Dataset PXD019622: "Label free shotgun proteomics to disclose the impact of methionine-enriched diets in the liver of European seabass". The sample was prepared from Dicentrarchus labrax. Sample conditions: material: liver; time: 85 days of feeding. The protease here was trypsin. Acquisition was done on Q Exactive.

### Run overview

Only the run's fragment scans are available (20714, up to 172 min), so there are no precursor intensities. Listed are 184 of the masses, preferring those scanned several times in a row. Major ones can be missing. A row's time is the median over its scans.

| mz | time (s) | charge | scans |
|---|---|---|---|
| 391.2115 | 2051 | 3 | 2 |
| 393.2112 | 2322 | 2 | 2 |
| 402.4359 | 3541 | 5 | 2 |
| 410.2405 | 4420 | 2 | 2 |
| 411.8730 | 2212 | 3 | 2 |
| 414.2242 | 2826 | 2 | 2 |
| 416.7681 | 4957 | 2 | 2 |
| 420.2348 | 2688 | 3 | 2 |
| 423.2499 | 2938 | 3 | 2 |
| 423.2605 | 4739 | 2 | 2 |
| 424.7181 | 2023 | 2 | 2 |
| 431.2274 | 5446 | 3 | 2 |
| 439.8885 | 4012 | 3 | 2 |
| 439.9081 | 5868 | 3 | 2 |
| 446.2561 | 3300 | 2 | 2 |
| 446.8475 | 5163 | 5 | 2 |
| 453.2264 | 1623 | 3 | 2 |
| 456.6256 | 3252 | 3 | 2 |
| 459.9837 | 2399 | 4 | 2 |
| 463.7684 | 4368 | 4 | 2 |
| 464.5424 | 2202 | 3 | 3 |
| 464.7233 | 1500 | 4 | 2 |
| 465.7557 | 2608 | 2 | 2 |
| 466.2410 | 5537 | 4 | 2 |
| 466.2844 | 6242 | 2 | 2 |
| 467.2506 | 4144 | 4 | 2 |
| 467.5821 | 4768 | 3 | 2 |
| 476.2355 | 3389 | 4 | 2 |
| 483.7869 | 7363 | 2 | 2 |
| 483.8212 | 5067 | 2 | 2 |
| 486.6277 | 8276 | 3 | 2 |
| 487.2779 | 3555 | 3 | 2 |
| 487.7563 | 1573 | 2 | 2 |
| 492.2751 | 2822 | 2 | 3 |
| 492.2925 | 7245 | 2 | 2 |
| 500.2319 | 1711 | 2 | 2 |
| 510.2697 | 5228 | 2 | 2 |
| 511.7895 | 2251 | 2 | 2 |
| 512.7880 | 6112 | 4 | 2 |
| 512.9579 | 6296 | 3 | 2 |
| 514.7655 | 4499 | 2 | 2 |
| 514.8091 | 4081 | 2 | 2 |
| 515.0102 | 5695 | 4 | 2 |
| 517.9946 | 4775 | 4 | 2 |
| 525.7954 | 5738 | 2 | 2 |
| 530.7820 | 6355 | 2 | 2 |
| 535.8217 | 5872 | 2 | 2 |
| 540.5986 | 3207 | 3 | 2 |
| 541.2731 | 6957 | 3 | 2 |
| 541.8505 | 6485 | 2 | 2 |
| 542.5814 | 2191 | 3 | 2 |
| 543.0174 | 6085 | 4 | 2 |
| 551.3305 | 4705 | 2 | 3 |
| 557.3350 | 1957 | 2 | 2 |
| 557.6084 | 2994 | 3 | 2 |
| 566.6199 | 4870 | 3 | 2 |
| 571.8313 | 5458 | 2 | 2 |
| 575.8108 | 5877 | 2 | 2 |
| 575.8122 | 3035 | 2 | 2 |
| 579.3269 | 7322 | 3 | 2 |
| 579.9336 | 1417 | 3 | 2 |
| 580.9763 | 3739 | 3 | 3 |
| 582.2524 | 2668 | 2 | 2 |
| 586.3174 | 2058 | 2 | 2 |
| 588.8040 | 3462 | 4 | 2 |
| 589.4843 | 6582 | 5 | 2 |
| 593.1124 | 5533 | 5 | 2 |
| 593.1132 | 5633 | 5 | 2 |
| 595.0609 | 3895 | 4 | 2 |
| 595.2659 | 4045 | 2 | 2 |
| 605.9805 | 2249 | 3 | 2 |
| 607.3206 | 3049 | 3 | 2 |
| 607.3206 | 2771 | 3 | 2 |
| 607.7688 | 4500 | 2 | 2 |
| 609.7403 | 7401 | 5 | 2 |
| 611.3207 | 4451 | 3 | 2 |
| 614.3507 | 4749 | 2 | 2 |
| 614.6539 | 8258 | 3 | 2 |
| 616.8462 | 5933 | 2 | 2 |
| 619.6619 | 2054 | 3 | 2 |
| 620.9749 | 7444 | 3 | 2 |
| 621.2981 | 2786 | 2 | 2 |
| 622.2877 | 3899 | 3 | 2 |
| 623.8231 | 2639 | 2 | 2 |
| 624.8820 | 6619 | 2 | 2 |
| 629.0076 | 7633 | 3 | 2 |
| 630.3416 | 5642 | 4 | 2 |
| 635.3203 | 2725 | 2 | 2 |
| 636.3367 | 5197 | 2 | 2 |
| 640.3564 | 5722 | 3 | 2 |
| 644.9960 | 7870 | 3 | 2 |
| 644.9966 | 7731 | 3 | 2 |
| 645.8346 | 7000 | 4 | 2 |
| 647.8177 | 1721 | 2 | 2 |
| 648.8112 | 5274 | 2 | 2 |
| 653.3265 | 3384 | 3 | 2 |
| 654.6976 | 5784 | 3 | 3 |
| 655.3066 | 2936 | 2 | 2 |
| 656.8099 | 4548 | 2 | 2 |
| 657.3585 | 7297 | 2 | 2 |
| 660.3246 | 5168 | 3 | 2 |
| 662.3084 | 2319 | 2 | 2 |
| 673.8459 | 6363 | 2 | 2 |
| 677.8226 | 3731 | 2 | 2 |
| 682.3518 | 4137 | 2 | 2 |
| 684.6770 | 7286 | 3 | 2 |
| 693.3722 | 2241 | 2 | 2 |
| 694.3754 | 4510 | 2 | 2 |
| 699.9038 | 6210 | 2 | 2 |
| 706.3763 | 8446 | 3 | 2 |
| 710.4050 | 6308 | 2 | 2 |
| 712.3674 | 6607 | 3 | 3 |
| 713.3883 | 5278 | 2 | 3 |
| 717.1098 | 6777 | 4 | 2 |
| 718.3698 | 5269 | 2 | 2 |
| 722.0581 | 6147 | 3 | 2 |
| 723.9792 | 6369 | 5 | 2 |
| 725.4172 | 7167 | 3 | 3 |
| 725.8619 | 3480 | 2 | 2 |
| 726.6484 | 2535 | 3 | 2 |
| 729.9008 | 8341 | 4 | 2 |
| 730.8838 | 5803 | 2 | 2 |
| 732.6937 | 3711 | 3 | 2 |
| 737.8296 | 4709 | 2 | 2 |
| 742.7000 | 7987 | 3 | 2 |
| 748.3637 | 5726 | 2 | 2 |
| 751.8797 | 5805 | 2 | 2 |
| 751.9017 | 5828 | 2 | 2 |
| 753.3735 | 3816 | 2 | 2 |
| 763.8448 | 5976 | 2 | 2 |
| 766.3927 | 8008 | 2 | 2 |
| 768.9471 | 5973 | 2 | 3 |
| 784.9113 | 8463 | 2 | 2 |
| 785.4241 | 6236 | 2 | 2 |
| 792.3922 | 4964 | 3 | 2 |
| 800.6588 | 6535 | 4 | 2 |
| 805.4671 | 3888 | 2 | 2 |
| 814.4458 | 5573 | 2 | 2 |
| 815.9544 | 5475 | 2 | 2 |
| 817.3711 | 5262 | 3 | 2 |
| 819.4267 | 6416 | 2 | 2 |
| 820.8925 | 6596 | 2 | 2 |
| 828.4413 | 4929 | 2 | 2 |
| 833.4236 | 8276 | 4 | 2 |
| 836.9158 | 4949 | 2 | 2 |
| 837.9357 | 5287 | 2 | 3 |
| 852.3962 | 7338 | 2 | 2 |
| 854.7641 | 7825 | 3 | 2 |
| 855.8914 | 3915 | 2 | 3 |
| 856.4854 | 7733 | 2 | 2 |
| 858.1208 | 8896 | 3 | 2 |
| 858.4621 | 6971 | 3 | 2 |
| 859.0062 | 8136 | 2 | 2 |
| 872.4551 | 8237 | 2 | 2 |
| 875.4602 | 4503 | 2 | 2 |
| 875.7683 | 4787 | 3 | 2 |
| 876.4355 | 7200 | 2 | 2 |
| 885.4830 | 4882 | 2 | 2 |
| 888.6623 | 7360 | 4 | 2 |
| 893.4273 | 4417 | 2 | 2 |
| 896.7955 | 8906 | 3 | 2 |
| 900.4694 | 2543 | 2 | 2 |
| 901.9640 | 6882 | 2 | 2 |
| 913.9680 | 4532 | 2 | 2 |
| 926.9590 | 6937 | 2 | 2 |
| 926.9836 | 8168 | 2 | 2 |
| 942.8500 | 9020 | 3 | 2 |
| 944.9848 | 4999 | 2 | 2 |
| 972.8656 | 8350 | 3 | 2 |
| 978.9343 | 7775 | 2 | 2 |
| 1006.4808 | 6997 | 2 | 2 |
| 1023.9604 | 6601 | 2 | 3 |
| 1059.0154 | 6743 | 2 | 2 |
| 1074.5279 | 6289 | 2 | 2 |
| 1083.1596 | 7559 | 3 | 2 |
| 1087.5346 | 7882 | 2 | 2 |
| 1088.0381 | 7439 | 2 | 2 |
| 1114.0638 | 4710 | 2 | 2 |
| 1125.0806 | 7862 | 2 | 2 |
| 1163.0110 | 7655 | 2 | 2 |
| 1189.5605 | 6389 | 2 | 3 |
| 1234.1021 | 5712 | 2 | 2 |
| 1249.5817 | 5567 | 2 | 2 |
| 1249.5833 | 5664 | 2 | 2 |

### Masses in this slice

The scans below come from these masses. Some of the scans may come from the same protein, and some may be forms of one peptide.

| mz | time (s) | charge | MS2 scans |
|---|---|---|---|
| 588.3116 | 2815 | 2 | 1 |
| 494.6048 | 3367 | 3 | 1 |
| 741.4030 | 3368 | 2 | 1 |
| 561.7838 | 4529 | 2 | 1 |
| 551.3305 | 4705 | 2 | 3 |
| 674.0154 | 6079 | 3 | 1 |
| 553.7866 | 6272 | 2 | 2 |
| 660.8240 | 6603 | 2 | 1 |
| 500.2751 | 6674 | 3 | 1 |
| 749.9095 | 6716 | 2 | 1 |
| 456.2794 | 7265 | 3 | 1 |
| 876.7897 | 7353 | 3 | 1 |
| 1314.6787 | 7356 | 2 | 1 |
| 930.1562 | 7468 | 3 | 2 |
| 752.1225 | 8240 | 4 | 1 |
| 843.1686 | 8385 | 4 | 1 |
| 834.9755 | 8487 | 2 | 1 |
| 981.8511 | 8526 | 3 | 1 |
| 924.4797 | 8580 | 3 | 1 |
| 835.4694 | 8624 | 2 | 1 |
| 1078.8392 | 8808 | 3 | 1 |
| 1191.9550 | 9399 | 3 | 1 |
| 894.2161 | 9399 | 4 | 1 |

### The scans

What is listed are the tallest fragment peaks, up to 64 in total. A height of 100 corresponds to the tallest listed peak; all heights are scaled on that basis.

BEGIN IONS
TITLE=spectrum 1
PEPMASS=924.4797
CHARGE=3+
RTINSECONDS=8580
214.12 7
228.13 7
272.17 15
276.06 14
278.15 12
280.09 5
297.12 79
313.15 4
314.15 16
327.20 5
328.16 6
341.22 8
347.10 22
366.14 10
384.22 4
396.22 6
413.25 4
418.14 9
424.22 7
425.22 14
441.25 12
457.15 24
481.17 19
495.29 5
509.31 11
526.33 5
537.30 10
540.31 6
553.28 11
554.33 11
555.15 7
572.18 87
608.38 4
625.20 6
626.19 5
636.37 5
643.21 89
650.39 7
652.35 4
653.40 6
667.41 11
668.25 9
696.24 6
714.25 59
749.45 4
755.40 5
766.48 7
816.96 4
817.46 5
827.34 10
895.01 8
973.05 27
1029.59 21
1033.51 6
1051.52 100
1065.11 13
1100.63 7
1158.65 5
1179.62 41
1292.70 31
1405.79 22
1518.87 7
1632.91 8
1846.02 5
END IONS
Leading candidate: [-17.0265]-QGQC[+57.0215]DAALVGGVNLLLKPNTSVQFMK (confident, 99%)
Protein: Fatty acid synthase (A0A8C4H7B7)
Peaks accounted for: int(VN) (214.12); int(NL) (228.13); int(C[+57.0215]D) (276.06); y2 (278.15); b3-NH3 (280.09); b3 (297.12); int(PNT) (313.15); int(VNL) (327.20); int(GGVN) (328.16); int(NLL) (341.22); int(C[+57.0215]DA) (347.10); int(GVNL) (384.22); int(C[+57.0215]DAA) (418.14); y3 (425.22); int(KPNT) (441.25); b4 (457.15); y4 (553.28); b5-NH3 (555.15); b5 (572.18); b6-H2O (625.20); b6-NH3 (626.19); b6 (643.21); y5 (652.35); b7-H2O (696.24); b7 (714.25); y14++ (816.96); y14++ M+1 (817.46); b8 (827.34); y16++ (895.01); y18++ (973.05); y19++ (1029.59); y9-H2O (1033.51); y9 (1051.52); y20++ (1065.11); y21++ (1100.63); y10 (1179.62); y11 (1292.70); y12 (1405.79); y13 (1518.87); y14 (1632.91); y17 (1846.02)

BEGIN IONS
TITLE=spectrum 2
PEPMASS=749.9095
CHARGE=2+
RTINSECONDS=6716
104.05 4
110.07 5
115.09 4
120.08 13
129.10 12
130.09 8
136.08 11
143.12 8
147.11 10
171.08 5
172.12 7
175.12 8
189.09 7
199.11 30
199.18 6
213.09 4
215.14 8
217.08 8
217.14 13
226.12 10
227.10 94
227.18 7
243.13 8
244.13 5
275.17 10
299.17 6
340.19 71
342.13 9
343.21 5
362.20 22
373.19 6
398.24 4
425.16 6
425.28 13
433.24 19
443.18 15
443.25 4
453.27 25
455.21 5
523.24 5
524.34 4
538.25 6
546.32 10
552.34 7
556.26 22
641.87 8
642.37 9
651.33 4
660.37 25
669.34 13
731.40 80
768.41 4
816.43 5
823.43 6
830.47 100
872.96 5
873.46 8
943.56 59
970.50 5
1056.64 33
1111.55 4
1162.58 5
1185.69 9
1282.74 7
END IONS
Leading candidate: TDPELLVANLASGAK (confident, 99%)
Protein: Fatty acid synthase (A0A8C4H7B7)
Peaks accounted for: y1-H2O (129.10); y1-NH3 (130.09); y1 (147.11); a2 (189.09); int(PE-CO) (199.11); int(LL-CO) (199.18); int(DP) (213.09); int(EL-CO) (215.14); b2 (217.08); int(PE) (227.10); int(LL) (227.18); int(EL) (243.13); y3 (275.17); int(ANL) (299.17); int(PEL) (340.19); int(DPE) (342.13); y4 (362.20); int(LVAN) (398.24); b4-H2O (425.16); y5 (433.24); b4 (443.18); int(PELL) (453.27); int(DPEL) (455.21); b5-H2O (538.25); y6 (546.32); int(PELLV) (552.34); b5 (556.26); y13++ (641.87); y13++ M+1 (642.37); b6-H2O (651.33); y7 (660.37); b6 (669.34); y8 (731.40); b7 (768.41); y9 (830.47); y10 (943.56); y11 (1056.64); y12 (1185.69); y13 (1282.74)

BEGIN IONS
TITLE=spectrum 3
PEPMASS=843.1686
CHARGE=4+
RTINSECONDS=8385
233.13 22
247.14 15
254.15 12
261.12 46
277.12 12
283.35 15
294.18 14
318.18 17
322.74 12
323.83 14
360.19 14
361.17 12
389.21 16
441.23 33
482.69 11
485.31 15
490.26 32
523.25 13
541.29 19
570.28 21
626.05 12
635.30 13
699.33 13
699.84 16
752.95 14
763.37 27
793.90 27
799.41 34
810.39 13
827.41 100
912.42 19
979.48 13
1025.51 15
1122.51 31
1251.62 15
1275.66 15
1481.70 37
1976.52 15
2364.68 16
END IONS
Leading candidate: RQQQQSAPTLEEFVFVPYVETEC[+57.0215]LTANGK (probable, 90%)
Protein: Fatty acid synthase (A0A8C4H7B7)
Peaks accounted for: y3 (318.18); int(VPY) (360.19); y4 (389.21); int(PTLE) (441.23); y5 (490.26); int(EFVF) (523.25); b4 (541.29); int(PTLEE) (570.28); y7 (763.37); a7 (799.41); b7-NH3 (810.39); b7 (827.41); b9 (1025.51); y10 (1122.51); y13 (1481.70)

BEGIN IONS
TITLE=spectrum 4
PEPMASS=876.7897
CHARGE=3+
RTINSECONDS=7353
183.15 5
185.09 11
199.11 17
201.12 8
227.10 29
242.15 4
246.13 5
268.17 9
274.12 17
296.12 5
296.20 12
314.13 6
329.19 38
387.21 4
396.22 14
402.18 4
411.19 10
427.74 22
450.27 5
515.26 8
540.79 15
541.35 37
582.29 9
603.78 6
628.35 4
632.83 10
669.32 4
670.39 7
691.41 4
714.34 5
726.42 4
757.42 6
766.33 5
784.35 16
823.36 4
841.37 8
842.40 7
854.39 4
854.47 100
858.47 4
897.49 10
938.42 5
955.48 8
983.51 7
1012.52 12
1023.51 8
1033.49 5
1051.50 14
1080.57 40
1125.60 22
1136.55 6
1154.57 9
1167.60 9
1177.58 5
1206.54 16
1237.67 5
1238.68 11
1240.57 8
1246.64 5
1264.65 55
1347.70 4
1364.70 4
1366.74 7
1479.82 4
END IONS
Leading candidate: LSIPGLQGESDGPLPSPEPSEPGLVR (probable, 90%)
Protein: a variant or close relative of Fatty acid synthase (A0A8C4H7B7)
Peaks accounted for: int(PS) (185.09); int(PE-CO) (199.11); b2 (201.12); int(PE) (227.10); int(LQ) (242.15); int(IPG) (268.17); int(SPE-H2O) (296.12); b3-H2O (296.20); int(SPE) (314.13); int(PGLQ) (396.22); int(PSPE) (411.19); y8++ (427.74); b5-H2O (450.27); y10++ (540.79); y5 (541.35); int(PGLQGE) (582.29); y12++ (632.83); y6 (670.39); b7-H2O (691.41); y7 (757.42); y8 (854.47); y9 (983.51); y10 (1080.57); b12-H2O (1136.55); b12 (1154.57); y11 (1167.60); y12-H2O (1246.64); y12 (1264.65); b14 (1364.70)

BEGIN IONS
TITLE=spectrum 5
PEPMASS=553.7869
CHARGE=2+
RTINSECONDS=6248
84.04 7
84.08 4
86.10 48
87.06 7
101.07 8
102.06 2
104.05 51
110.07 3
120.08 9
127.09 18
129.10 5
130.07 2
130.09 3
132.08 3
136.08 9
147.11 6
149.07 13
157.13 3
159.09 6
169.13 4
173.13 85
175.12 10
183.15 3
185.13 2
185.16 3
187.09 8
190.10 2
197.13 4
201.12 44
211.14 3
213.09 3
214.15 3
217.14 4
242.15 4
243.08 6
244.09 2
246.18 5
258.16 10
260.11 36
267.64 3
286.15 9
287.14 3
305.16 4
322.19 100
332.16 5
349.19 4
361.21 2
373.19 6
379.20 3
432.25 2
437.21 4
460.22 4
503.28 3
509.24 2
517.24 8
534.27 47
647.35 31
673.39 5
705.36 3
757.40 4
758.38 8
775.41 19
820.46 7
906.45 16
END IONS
Leading candidate: SLMQLPDFR (confident, 99%)
Protein: Fatty acid synthase (A0A8C4H7B7)
Peaks accounted for: Imm-Q-NH3 (84.04); Imm-L/I (86.10); Imm-Q (101.07); Imm-M (104.05); Imm-F (120.08); a2 (173.13); y1 (175.12); int(LP-CO) (183.15); b2 (201.12); int(LP) (211.14); int(PD) (213.09); int(QL-CO) (214.15); int(QL) (242.15); int(MQ) (260.11); y4++ (267.64); y2-NH3 (305.16); y2 (322.19); b3 (332.16); int(LMQ) (373.19); y6-H2O++ (379.20); y3 (437.21); b4 (460.22); y4-NH3 (517.24); y4 (534.27); y5 (647.35); y6-H2O (757.40); y6-NH3 (758.38); y6 (775.41); y7 (906.45)

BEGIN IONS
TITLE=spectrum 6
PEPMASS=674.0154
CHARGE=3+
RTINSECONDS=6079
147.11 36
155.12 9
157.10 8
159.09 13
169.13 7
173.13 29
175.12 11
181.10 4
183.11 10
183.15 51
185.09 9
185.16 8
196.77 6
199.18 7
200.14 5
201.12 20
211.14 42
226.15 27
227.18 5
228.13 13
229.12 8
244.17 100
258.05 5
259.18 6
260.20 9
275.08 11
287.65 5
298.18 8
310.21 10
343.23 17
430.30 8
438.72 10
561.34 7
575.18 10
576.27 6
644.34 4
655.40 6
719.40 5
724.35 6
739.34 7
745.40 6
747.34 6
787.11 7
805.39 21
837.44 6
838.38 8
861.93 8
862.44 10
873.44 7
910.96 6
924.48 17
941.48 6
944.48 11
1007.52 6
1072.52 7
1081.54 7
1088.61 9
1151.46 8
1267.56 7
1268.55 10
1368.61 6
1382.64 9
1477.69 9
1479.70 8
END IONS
Leading candidate: ISPLVQWDHAQTWDVPK (confident, 99%)
Protein: Fatty acid synthase (A0A8C4H7B7)
Peaks accounted for: y1 (147.11); int(SP-CO) (157.10); Imm-W (159.09); a2 (173.13); b2-H2O (183.11); int(PL-CO) (183.15); int(SP) (185.09); int(VQ-CO) (200.14); b2 (201.12); int(PL) (211.14); y2-H2O (226.15); int(VQ) (228.13); y2 (244.17); b3 (298.18); int(PLV) (310.21); y3 (343.23); y5 (644.34); y12-NH3++ (747.34); y13++ (805.39); y14++ (861.93); y14++ M+1 (862.44); y7 (873.44); y8 (944.48); y9 (1081.54); y11 (1382.64)

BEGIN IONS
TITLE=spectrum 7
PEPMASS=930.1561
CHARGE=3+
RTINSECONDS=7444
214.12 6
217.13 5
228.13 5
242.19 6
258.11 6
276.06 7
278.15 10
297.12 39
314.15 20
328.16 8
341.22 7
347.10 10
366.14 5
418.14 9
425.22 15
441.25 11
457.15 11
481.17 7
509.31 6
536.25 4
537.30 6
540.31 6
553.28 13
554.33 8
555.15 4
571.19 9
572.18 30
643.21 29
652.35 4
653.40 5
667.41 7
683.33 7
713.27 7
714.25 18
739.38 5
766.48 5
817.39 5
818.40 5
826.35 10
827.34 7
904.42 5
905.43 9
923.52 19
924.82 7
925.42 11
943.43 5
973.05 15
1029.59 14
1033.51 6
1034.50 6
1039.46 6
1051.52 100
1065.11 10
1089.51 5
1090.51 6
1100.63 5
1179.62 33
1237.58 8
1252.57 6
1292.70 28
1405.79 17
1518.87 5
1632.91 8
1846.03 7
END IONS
Against scan 1, this peptide measures about 17.03 Da heavier. The peaks in common include scan 1's y12, y13, y14, y17, y18++, y19++, y20++ and y21++. Moved by the same mass: scan 1's b3 to 314.15.
Leading candidate: QGQC[+57.0215]DAALVGGVNLLLKPNTSVQFMK (confident, 99%)
Protein: Fatty acid synthase (A0A8C4H7B7)
Peaks accounted for: int(VN) (214.12); int(NL) (228.13); int(LK) (242.19); int(DAA) (258.11); int(C[+57.0215]D) (276.06); y2 (278.15); b3-NH3 (297.12); b3 (314.15); int(GGVN) (328.16); int(NLL) (341.22); int(C[+57.0215]DA) (347.10); int(C[+57.0215]DAA) (418.14); y3 (425.22); int(KPNT) (441.25); b4-NH3 (457.15); y4-NH3 (536.25); y4 (553.28); b5-H2O (571.19); b5-NH3 (572.18); b6-NH3 (643.21); y5 (652.35); b7-H2O (713.27); b7-NH3 (714.25); y6 (739.38); b8-H2O (826.35); b8-NH3 (827.34); y17++ (923.52); b9-H2O (925.42); b9 (943.43); y18++ (973.05); y19++ (1029.59); y9-H2O (1033.51); y9-NH3 (1034.50); b11-H2O (1039.46); y9 (1051.52); y20++ (1065.11); y21++ (1100.63); y10 (1179.62); b13-H2O (1252.57); y11 (1292.70); y12 (1405.79); y13 (1518.87); y14 (1632.91); y17 (1846.03)

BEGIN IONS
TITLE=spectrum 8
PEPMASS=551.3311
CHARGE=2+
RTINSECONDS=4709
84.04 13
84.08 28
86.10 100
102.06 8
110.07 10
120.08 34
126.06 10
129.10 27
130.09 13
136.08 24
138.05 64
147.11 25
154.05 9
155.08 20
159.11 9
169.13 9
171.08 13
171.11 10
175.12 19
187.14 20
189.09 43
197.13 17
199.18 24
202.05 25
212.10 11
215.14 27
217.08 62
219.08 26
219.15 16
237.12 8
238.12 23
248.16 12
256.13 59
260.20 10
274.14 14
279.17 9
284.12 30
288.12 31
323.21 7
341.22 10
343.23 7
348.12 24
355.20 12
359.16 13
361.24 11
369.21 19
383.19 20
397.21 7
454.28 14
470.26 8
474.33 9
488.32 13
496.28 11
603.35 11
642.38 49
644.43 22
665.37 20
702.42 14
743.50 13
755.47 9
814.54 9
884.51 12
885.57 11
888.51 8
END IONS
Leading candidate: SEAAVAVLLTK (confident, 99%)
Protein: Fatty acid synthase (A0A8C4H7B7)
Peaks accounted for: Imm-E-H2O (84.04); Imm-K-NH3 (84.08); Imm-L/I (86.10); Imm-E (102.06); y1-H2O (129.10); y1-NH3 (130.09); y1 (147.11); a2 (189.09); b2 (217.08); y2 (248.16); b3 (288.12); int(AVAV) (341.22); y3-H2O (343.23); b4 (359.16); y3 (361.24); y4 (474.33); y6 (644.43); y7 (743.50); y8 (814.54); y9 (885.57)

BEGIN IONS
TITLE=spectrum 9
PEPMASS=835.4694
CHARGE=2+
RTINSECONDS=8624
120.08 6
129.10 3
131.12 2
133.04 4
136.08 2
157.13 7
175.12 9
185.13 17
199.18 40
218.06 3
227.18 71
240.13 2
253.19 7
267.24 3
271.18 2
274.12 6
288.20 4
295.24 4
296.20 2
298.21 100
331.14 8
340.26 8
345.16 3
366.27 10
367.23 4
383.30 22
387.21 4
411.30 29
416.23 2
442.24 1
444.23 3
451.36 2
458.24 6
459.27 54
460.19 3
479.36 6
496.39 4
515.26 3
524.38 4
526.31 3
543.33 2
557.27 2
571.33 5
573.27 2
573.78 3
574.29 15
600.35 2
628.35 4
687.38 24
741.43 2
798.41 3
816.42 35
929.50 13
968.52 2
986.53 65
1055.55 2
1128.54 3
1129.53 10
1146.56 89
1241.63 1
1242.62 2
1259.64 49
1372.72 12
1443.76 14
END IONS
Leading candidate: LLALLC[+57.0215]GLELN[+0.9840]GNLR (confident, 99%)
Protein: Fatty acid synthase (A0A8C4H7B7)
Peaks accounted for: Imm-C(cam) (133.04); int(LA-CO) (157.13); y1 (175.12); int(LA) (185.13); a2 (199.18); int(C[+57.0215]G) (218.06); b2 (227.18); y2-NH3 (271.18); int(LC[+57.0215]) (274.12); y2 (288.20); b3 (298.21); int(LC[+57.0215]G) (331.14); a4 (383.30); int(LLC[+57.0215]) (387.21); b4 (411.30); y4-NH3 (442.24); int(LLC[+57.0215]G) (444.23); int(ALLC[+57.0215]) (458.24); y4 (459.27); int(C[+57.0215]GLE) (460.19); a5 (496.39); b5 (524.38); y5-NH3 (557.27); y10++ (573.78); y5 (574.29); y6 (687.38); b7 (741.43); y7-H2O (798.41); y7 (816.42); y8 (929.50); y9-H2O (968.52); y9 (986.53); y10-H2O (1128.54); y10-NH3 (1129.53); y10 (1146.56); y11-H2O (1241.63); y11-NH3 (1242.62); y11 (1259.64); y12 (1372.72); y13 (1443.76)

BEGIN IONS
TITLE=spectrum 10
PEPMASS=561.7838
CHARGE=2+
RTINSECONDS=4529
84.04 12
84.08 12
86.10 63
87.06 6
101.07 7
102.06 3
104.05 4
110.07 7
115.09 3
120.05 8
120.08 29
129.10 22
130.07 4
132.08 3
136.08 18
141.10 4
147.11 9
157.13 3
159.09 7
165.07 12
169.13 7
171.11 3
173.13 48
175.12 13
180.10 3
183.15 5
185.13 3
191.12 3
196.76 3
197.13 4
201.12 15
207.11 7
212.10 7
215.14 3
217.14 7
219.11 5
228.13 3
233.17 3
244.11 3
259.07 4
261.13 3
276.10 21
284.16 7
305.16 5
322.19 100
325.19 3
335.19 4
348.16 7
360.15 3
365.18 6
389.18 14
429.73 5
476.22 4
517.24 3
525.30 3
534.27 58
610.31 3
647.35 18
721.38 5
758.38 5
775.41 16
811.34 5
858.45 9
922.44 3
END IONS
Against scan 5, the neutral mass is about 15.99 Da heavier. Shared peaks include that scan's b2, y1, y2, y4, y5 and y6. Moved by the same mass: that scan's b3 to 348.16, b4 to 476.22, y7 to 922.44.
Leading candidate: SLM[+15.9949]QLPDFR (confident, 99%)
Protein: Fatty acid synthase (A0A8C4H7B7)
Peaks accounted for: Imm-Q-NH3 (84.04); Imm-L/I (86.10); Imm-Q (101.07); Imm-M (104.05); Imm-F (120.08); a2 (173.13); y1 (175.12); b2 (201.12); int(LM[+15.9949]) (261.13); int(M[+15.9949]Q) (276.10); b3-CH4SO (284.16); y2-NH3 (305.16); y2 (322.19); b3 (348.16); int(PDF) (360.15); int(LM[+15.9949]Q) (389.18); b4 (476.22); y4-NH3 (517.24); b5-CH4SO (525.30); y4 (534.27); y5 (647.35); y6-NH3 (758.38); y6 (775.41); y7-CH4SO (858.45); y7 (922.44)

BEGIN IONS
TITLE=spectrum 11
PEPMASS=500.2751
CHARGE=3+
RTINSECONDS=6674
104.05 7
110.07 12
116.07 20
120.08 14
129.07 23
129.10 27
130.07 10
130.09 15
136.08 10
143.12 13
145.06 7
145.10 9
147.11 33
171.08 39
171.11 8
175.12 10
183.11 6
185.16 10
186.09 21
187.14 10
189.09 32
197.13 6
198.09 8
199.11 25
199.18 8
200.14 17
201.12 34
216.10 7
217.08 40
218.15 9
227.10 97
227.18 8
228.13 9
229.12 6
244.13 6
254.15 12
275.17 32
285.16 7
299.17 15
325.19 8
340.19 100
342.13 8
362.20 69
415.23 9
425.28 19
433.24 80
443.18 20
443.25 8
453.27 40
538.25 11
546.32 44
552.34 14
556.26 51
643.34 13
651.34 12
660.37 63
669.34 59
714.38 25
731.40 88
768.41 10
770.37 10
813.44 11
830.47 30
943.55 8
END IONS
The same neutral mass as scan 2, in a different charge state. The peaks in common include that scan's y3, y4, y5, y6, y7, y8, y9 and y10.
Leading candidate: TDPELLVANLASGAK (confident, 99%)
Protein: Fatty acid synthase (A0A8C4H7B7)
Peaks accounted for: int(GA) (129.07); y1-H2O (129.10); y1-NH3 (130.09); int(VA-CO) (143.12); int(SG) (145.06); y1 (147.11); int(VA) (171.11); int(AN) (186.09); a2 (189.09); int(ASG-H2O) (198.09); int(PE-CO) (199.11); int(LL-CO) (199.18); y2-H2O (200.14); y2-NH3 (201.12); int(ASG) (216.10); b2 (217.08); y2 (218.15); int(PE) (227.10); int(LL) (227.18); int(NL) (228.13); y3 (275.17); int(VAN) (285.16); int(ANL) (299.17); int(PEL) (340.19); int(DPE) (342.13); y4 (362.20); y5-H2O (415.23); y5 (433.24); b4 (443.18); int(PELL) (453.27); b5-H2O (538.25); y6 (546.32); int(PELLV) (552.34); b5 (556.26); y7-NH3 (643.34); b6-H2O (651.34); y7 (660.37); b6 (669.34); y8-NH3 (714.38); y8 (731.40); b7 (768.41); y9-NH3 (813.44); y9 (830.47); y10 (943.55)

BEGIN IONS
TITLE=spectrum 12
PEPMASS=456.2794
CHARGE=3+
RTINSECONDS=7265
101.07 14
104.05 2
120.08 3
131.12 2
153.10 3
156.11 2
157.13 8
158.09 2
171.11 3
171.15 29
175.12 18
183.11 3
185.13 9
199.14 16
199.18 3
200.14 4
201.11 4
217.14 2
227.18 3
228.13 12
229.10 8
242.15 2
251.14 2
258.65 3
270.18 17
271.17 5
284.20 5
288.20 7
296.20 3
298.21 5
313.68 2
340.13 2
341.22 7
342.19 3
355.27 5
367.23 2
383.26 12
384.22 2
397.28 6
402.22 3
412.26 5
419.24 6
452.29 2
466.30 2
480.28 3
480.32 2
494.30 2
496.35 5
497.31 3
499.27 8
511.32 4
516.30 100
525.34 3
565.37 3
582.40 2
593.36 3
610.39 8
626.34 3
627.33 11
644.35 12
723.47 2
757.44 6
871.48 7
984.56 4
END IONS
Leading candidate: VVALLNIQPMLR (confident, 99%)
Protein: Fatty acid synthase (A0A8C4H7B7)
Peaks accounted for: Imm-Q (101.07); Imm-M (104.05); int(AL-CO) (157.13); y1-NH3 (158.09); int(VA) (171.11); a2 (171.15); y1 (175.12); int(AL) (185.13); b2 (199.14); int(LL-CO) (199.18); int(LN-CO) (200.14); int(PM-CO) (201.11); int(LL) (227.18); int(LN) (228.13); int(PM) (229.10); int(IQ) (242.15); y4++ (258.65); b3 (270.18); y2-NH3 (271.17); int(VAL) (284.20); y2 (288.20); int(ALL) (298.21); int(LLN) (341.22); int(PML) (342.19); a4 (355.27); b4 (383.26); int(VALL) (397.28); y3-NH3 (402.22); int(ALLN) (412.26); y3 (419.24); b5 (496.35); y4-NH3 (499.27); y4 (516.30); a6 (582.40); b6-NH3 (593.36); b6 (610.39); y5-NH3 (627.33); y5 (644.35); b7 (723.47); y6 (757.44); y7 (871.48); y8 (984.56)

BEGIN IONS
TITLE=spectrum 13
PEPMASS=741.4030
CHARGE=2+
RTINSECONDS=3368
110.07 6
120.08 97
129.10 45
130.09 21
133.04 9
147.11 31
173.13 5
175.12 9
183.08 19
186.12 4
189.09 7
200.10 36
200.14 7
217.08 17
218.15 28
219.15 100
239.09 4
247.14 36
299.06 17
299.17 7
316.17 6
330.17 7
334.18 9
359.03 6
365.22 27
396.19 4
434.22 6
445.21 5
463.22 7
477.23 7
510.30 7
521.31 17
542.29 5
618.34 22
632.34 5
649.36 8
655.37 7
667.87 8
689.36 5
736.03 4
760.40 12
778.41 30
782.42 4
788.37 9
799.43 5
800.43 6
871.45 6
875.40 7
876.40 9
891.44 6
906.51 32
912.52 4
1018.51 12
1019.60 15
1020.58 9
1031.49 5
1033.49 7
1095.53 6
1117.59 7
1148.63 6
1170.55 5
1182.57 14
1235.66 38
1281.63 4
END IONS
Leading candidate: FVSELKEQGVFAK (confident, 99%)
Protein: Fatty acid synthase (A0A8C4H7B7)
Peaks accounted for: Imm-F (120.08); y1-H2O (129.10); y1-NH3 (130.09); y1 (147.11); int(SE-CO) (189.09); y2-H2O (200.14); int(SE) (217.08); y2 (218.15); a2 (219.15); b2 (247.14); b3-H2O (316.17); int(SEL) (330.17); b3 (334.18); y3 (365.22); b4-H2O (445.21); b4 (463.22); y9++ (510.30); y5 (521.31); y11++ (618.34); y6-NH3 (632.34); y6 (649.36); y12++ (667.87); y7-H2O (760.40); y7 (778.41); y8 (906.51); b9 (1018.51); y9 (1019.60); b10 (1117.59); y10 (1148.63); y11 (1235.66)

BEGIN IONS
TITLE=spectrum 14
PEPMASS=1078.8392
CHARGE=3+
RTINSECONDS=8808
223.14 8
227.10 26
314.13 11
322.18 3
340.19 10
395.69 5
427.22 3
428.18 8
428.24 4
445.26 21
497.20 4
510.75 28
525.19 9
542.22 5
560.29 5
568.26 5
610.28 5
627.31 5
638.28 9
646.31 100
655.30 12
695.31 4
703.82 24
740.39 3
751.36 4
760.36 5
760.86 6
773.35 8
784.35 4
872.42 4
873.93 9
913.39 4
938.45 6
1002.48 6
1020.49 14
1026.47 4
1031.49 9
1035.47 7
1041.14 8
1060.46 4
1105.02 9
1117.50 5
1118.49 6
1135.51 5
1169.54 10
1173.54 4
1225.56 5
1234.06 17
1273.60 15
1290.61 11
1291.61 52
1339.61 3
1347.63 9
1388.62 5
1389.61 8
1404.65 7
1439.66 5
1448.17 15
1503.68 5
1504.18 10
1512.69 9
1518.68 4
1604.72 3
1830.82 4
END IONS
Leading candidate: LPESNNLEEFWENLLN[+0.9840]GVDMVTEDNRR (confident, 99%)
Protein: Fatty acid synthase (A0A8C4H7B7)
Peaks accounted for: y3++ (223.14); int(PE) (227.10); int(PES) (314.13); b3-H2O (322.18); b3 (340.19); y6++ (395.69); b4 (427.22); int(PESN) (428.18); y3-NH3 (428.24); y3 (445.26); y8++ (510.75); int(PESNN) (542.22); y4 (560.29); y9++ (568.26); a6 (627.31); b6-NH3 (638.28); y11++ (646.31); b6 (655.30); y12-NH3++ (695.31); y12++ (703.82); b7-NH3 (751.36); y13++ (760.36); y13++ M+1 (760.86); y6-NH3 (773.35); y7-NH3 (872.42); y15++ (873.93); y16++ (938.45); y8-H2O (1002.48); y8 (1020.49); b9 (1026.47); y17++ (1031.49); y26+++ (1041.14); y18++ (1105.02); y9-NH3 (1118.49); y9 (1135.51); y19++ (1169.54); b10 (1173.54); y20-NH3++ (1225.56); y20++ (1234.06); y11-H2O (1273.60); y21++ (1290.61); y11 (1291.61); y22++ (1347.63); y12-H2O (1388.62); y12-NH3 (1389.61); y23++ (1404.65); y24-NH3++ (1439.66); y24++ (1448.17); y25-H2O++ (1503.68); y25-NH3++ (1504.18); y25++ (1512.69)

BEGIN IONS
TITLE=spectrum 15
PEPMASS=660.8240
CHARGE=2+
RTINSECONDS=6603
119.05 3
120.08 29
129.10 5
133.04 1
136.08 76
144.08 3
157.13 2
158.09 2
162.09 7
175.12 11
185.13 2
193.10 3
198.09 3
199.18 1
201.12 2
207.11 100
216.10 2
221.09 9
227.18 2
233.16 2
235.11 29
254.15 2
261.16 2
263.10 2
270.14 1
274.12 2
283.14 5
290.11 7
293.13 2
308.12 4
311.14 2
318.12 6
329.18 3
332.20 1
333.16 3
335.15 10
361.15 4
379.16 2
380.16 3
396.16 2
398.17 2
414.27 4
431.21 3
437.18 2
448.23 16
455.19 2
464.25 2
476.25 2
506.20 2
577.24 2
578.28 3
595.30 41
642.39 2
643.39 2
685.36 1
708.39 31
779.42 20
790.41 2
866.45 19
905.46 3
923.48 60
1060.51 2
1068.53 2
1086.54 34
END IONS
Leading candidate: SFYGSALFLC[+57.0215]R (confident, 99%)
Protein: Fatty acid synthase (A0A8C4H7B7)
Peaks accounted for: Imm-F (120.08); Imm-C(cam) (133.04); Imm-Y (136.08); int(AL-CO) (157.13); y1-NH3 (158.09); y1 (175.12); int(AL) (185.13); int(YG-CO) (193.10); int(GSA-H2O) (198.09); a2 (207.11); int(GSA) (216.10); int(YG) (221.09); int(LF-CO) (233.16); b2 (235.11); int(LF) (261.16); int(LC[+57.0215]) (274.12); int(FY-CO) (283.14); int(YGS-H2O) (290.11); int(YGS) (308.12); int(FY) (311.14); y2-NH3 (318.12); int(GSAL) (329.18); int(ALF) (332.20); y2 (335.15); int(YGSA) (379.16); b3-H2O (380.16); b3 (398.17); y3-NH3 (431.21); b4-H2O (437.18); y3 (448.23); b4 (455.19); y4-NH3 (578.28); y4 (595.30); y5 (708.39); y6 (779.42); y7 (866.45); y8-H2O (905.46); y8 (923.48); y9-H2O (1068.53); y9 (1086.54)

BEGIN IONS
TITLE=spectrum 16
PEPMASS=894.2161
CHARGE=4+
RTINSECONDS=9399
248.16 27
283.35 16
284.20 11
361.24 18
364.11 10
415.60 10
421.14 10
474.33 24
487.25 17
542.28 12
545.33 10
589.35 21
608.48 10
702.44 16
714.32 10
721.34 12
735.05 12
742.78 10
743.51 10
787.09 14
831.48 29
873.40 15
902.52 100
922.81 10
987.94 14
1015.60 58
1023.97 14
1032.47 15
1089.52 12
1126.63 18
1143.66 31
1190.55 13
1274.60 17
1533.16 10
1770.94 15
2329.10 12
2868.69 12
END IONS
Leading candidate: LLMEADEATFEDTAHAFVALAAIQIAEIDLLTK (probable, 90%)
Protein: Fatty acid synthase (A0A8C4H7B7)
Peaks accounted for: y2 (248.16); int(VAL) (284.20); y3 (361.24); y4 (474.33); b4 (487.25); y5 (589.35); y6 (702.44); y7 (831.48); b8 (873.40); y8 (902.52); y9 (1015.60); y10-NH3 (1126.63); y10 (1143.66)

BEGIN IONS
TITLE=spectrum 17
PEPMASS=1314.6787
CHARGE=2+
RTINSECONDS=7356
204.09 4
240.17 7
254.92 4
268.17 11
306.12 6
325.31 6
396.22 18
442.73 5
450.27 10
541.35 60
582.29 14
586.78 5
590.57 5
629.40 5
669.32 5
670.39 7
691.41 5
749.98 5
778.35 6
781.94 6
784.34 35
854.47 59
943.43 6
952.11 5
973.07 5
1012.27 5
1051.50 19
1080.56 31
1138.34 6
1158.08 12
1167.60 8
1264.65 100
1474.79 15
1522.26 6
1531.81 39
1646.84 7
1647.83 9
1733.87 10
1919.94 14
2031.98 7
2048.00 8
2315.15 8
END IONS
The same neutral mass as scan 4, at another charge and at about the same time. The peaks in common include that scan's y5, y6, y8, y10, y11 and y12.
Leading candidate: LSIPGLQGESDGPLPSPEPSEPGLVR (confident, 99%)
Protein: a variant or close relative of Fatty acid synthase (A0A8C4H7B7)
Peaks accounted for: int(IPG) (268.17); int(PGLQ) (396.22); b5-H2O (450.27); y5 (541.35); int(PGLQGE) (582.29); y6 (670.39); b7-H2O (691.41); y8 (854.47); y10 (1080.56); y23++ (1158.08); y11 (1167.60); y12 (1264.65); y14 (1474.79); y15 (1531.81); y16 (1646.84); y16 M+1 (1647.83); y17 (1733.87); y19 (1919.94); y20 (2048.00); y23 (2315.15)

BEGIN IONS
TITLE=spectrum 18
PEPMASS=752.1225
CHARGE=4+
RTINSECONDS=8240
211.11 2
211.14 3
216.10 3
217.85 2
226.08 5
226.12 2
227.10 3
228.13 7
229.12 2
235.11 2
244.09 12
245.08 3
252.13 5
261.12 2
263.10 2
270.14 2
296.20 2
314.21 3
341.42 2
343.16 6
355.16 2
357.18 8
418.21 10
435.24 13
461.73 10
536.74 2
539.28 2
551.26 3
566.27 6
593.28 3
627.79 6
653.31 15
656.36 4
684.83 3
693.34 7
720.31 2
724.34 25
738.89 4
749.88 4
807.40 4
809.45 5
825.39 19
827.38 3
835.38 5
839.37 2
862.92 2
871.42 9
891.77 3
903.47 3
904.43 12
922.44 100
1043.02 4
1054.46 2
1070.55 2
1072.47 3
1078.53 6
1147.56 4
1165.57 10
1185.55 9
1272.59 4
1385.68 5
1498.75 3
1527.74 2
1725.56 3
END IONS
Leading candidate: GKEHAADESFLSLLNEVSGVPTASMPYR (confident, 99%)
Protein: Fatty acid synthase (A0A8C4H7B7)
Peaks accounted for: int(EV-H2O) (211.11); int(NE-CO) (216.10); int(NE-H2O) (226.08); int(LN) (228.13); int(EV) (229.12); int(SF) (235.11); int(NE) (244.09); int(DE) (245.08); int(PTA-H2O) (252.13); int(PY) (261.12); int(PTA) (270.14); int(LSL-H2O) (296.20); int(LSL) (314.21); int(NEV) (343.16); int(LNE) (357.18); y3-NH3 (418.21); y3 (435.24); y8++ (461.73); b10++ (536.74); y4 (566.27); b11++ (593.28); b12-H2O++ (627.79); y5 (653.31); b13++ (693.34); y6 (724.34); b14++ (749.88); y7 (825.39); b16++ (871.42); y8-H2O (904.43); y8 (922.44); b10-H2O (1054.46); b10 (1072.47); y10 (1078.53); y11-H2O (1147.56); y11 (1165.57); b11 (1185.55); b12 (1272.59); b13 (1385.68); b14 (1498.75)

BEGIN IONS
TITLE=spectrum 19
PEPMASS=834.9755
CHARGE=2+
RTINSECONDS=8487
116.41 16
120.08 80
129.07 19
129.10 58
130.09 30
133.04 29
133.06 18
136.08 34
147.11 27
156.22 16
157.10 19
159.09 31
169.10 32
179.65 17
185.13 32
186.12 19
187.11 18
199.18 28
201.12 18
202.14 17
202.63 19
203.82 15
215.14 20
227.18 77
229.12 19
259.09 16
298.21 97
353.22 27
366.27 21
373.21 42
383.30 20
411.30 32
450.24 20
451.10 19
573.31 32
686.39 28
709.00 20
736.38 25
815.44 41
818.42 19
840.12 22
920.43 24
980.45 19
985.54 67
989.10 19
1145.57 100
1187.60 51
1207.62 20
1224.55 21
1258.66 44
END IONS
Against scan 9, the neutral mass is about 0.99 Da lighter. Recurring here: scan 9's b2, b3 and b4. Shifted by that mass: scan 9's y5 to 573.31, y6 to 686.39, y7 to 815.44, y9 to 985.54, y10 to 1145.57.
Leading candidate: LLALLC[+57.0215]GLELNGNLR (confident, 99%)
Protein: Fatty acid synthase (A0A8C4H7B7)
Peaks accounted for: Imm-C(cam) (133.04); a2 (199.18); b2 (227.18); b3 (298.21); a4 (383.30); b4 (411.30); y5 (573.31); y6 (686.39); y7 (815.44); y9 (985.54); y10 (1145.57); y11 (1258.66)

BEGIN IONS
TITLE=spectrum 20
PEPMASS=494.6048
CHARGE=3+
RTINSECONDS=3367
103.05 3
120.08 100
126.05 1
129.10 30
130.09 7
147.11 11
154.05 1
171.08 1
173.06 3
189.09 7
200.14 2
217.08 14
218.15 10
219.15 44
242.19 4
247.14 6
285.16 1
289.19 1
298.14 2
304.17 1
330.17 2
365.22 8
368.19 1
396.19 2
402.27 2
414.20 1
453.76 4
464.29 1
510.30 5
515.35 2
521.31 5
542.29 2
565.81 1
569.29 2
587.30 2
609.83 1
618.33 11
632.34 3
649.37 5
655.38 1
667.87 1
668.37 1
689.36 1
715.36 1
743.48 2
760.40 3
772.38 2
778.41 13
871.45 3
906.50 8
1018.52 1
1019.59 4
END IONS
Same neutral mass as scan 13, in a different charge state and at about the same time. The peaks in common include that scan's y5, y6, y7, y8, y9, y9++, y11++ and y12++.
Leading candidate: FVSELKEQGVFAK (confident, 99%)
Protein: Fatty acid synthase (A0A8C4H7B7)
Peaks accounted for: Imm-F (120.08); y1-H2O (129.10); y1-NH3 (130.09); y1 (147.11); int(SE-CO) (189.09); y2-H2O (200.14); int(SE) (217.08); y2 (218.15); a2 (219.15); int(LK) (242.19); b2 (247.14); int(QGV) (285.16); int(GVF) (304.17); int(SEL) (330.17); y3 (365.22); int(EQGV) (414.20); y8++ (453.76); y4 (464.29); y9++ (510.30); y5 (521.31); y10-H2O++ (565.81); y11++ (618.33); y6-NH3 (632.34); y6 (649.37); y12++ (667.87); y12++ M+1 (668.37); y7-H2O (760.40); y7 (778.41); y8 (906.50); b9 (1018.52); y9 (1019.59)

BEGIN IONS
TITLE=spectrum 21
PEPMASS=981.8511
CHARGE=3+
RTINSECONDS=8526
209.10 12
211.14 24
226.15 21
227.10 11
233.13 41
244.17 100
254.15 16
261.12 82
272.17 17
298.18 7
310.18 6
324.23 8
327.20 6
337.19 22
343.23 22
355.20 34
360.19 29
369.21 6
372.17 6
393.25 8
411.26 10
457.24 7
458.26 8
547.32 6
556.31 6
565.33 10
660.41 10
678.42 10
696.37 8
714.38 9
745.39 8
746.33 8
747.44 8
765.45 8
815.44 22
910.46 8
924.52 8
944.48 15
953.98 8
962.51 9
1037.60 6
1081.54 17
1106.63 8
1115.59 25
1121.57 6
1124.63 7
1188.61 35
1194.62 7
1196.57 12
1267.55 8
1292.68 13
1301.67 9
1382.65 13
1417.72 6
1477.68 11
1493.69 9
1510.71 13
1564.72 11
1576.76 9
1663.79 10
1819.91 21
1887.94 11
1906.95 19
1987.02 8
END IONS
Against scan 6, the neutral mass is about 923.51 Da heavier. Recurring here: scan 6's y2, y3, y8, y9 and y11. Moved by the same mass: scan 6's b2 to 1124.63 (b11 here).
Leading candidate: YPVPVGTPLISPLVQWDHAQTWDVPK (confident, 99%)
Protein: Fatty acid synthase (A0A8C4H7B7)
Peaks accounted for: int(PL) (211.14); y2-H2O (226.15); a2 (233.13); y2 (244.17); int(PVG) (254.15); b2 (261.12); int(ISP) (298.18); int(PLI) (324.23); y3 (343.23); int(PVGT) (355.20); b3 (360.19); int(GTPL) (369.21); int(PVPV) (393.25); int(PLIS) (411.26); b4 (457.24); y4 (458.26); b5 (556.31); int(PVGTPL) (565.33); b7-H2O (696.37); b7 (714.38); y6 (745.39); y15++ (910.46); b9 (924.52); y8 (944.48); y16++ (953.98); b10 (1037.60); y9 (1081.54); b11-H2O (1106.63); y19++ (1115.59); b11 (1124.63); y21++ (1194.62); y10 (1196.57); y23++ (1292.68); y11 (1382.65); y12-NH3 (1493.69); y12 (1510.71); y15 (1819.91); y16 (1906.95)
Apparently also in the isolation window: AHYM[+15.9949]VQPLAFHTPDC[+57.0215]NC[+57.0215]QGFIDLPEFPFGLEPR [z=4] - b2 (209.10); y2 (272.17); b3 (372.17); b6 (746.33); y7 (815.44); y8 (962.51); y10 (1188.61)

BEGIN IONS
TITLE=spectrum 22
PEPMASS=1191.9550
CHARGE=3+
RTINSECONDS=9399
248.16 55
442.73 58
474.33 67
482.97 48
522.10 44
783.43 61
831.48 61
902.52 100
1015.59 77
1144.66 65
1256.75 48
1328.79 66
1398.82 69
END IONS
The same neutral mass as scan 16, in a different charge state and at about the same time. Shared peaks include that scan's y2, y4, y7, y8 and y9.
Leading candidate: LLMEADEATFEDTAHAFVALAAIQIAEIDLLTK (possible, 60%)
Protein: Fatty acid synthase (A0A8C4H7B7), if the peptide is right
Peaks accounted for: y2 (248.16); y4 (474.33); y7 (831.48); y8 (902.52); y9 (1015.59); y11 (1256.75); y13 (1398.82)

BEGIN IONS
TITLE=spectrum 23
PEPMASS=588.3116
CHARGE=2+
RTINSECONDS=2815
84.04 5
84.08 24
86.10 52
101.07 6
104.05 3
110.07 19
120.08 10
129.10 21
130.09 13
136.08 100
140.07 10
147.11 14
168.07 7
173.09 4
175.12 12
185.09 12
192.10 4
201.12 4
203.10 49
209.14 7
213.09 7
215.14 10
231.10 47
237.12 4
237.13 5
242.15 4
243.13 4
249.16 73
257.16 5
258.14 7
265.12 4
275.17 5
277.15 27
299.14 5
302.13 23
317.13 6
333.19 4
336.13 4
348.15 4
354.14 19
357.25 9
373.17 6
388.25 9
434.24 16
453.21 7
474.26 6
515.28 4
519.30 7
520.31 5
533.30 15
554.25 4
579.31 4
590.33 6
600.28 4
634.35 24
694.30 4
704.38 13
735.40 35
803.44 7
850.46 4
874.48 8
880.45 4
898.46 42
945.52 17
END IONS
Leading candidate: TEAAVNAMLQK (probable, 90%)
Protein: Fatty acid synthase (A0A8C4H7B7)
Peaks accounted for: Imm-E-H2O (84.04); Imm-K-NH3 (84.08); Imm-L/I (86.10); Imm-Q (101.07); Imm-M (104.05); y1-H2O (129.10); y1-NH3 (130.09); y1 (147.11); a2 (203.10); b2-H2O (213.09); b2 (231.10); int(AAV) (242.15); y2-H2O (257.16); y2-NH3 (258.14); y2 (275.17); b3 (302.13); int(NAM) (317.13); b4 (373.17); y3 (388.25); y4 (519.30); y5 (590.33); y6 (704.38); y7 (803.44); y8 (874.48); y9 (945.52)

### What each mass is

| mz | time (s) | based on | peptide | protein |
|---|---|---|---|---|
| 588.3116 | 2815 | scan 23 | TEAAVNAMLQK | Fatty acid synthase (A0A8C4H7B7) |
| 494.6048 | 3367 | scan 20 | FVSELKEQGVFAK | Fatty acid synthase (A0A8C4H7B7) |
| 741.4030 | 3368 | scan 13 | FVSELKEQGVFAK | Fatty acid synthase (A0A8C4H7B7) |
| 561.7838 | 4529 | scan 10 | SLM[+15.9949]QLPDFR | Fatty acid synthase (A0A8C4H7B7) |
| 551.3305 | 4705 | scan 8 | SEAAVAVLLTK | Fatty acid synthase (A0A8C4H7B7) |
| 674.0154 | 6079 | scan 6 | ISPLVQWDHAQTWDVPK | Fatty acid synthase (A0A8C4H7B7) |
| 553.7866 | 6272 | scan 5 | SLMQLPDFR | Fatty acid synthase (A0A8C4H7B7) |
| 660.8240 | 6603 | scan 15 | SFYGSALFLC[+57.0215]R | Fatty acid synthase (A0A8C4H7B7) |
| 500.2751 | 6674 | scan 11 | TDPELLVANLASGAK | Fatty acid synthase (A0A8C4H7B7) |
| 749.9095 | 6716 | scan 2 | TDPELLVANLASGAK | Fatty acid synthase (A0A8C4H7B7) |
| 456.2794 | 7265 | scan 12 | VVALLNIQPMLR | Fatty acid synthase (A0A8C4H7B7) |
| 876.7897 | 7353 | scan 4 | LSIPGLQGESDGPLPSPEPSEPGLVR | a variant or close relative of Fatty acid synthase (A0A8C4H7B7) |
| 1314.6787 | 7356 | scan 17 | LSIPGLQGESDGPLPSPEPSEPGLVR | a variant or close relative of Fatty acid synthase (A0A8C4H7B7) |
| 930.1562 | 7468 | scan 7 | QGQC[+57.0215]DAALVGGVNLLLKPNTSVQFMK | Fatty acid synthase (A0A8C4H7B7) |
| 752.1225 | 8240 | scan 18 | GKEHAADESFLSLLNEVSGVPTASMPYR | Fatty acid synthase (A0A8C4H7B7) |
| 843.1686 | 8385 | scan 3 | RQQQQSAPTLEEFVFVPYVETEC[+57.0215]LTANGK | Fatty acid synthase (A0A8C4H7B7) |
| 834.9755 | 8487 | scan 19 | LLALLC[+57.0215]GLELNGNLR | Fatty acid synthase (A0A8C4H7B7) |
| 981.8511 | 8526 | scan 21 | YPVPVGTPLISPLVQWDHAQTWDVPK | Fatty acid synthase (A0A8C4H7B7) |
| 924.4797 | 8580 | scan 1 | [-17.0265]-QGQC[+57.0215]DAALVGGVNLLLKPNTSVQFMK | Fatty acid synthase (A0A8C4H7B7) |
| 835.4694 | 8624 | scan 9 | LLALLC[+57.0215]GLELN[+0.9840]GNLR | Fatty acid synthase (A0A8C4H7B7) |
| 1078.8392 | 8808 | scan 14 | LPESNNLEEFWENLLN[+0.9840]GVDMVTEDNRR | Fatty acid synthase (A0A8C4H7B7) |
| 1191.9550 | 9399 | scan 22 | LLMEADEATFEDTAHAFVALAAIQIAEIDLLTK (uncertain) | Fatty acid synthase (A0A8C4H7B7), if the peptide is right |
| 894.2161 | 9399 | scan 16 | LLMEADEATFEDTAHAFVALAAIQIAEIDLLTK | Fatty acid synthase (A0A8C4H7B7) |

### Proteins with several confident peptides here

- Scans 1, 2, 3, 4, 5, 6, 7, 8, 9, 10, 11, 12, 13, 14, 15, 16, 17, 18, 19, 20, 21 and 23: 16 peptides of Fatty acid synthase (A0A8C4H7B7) or of its close relatives. Scan 22 may belong here too.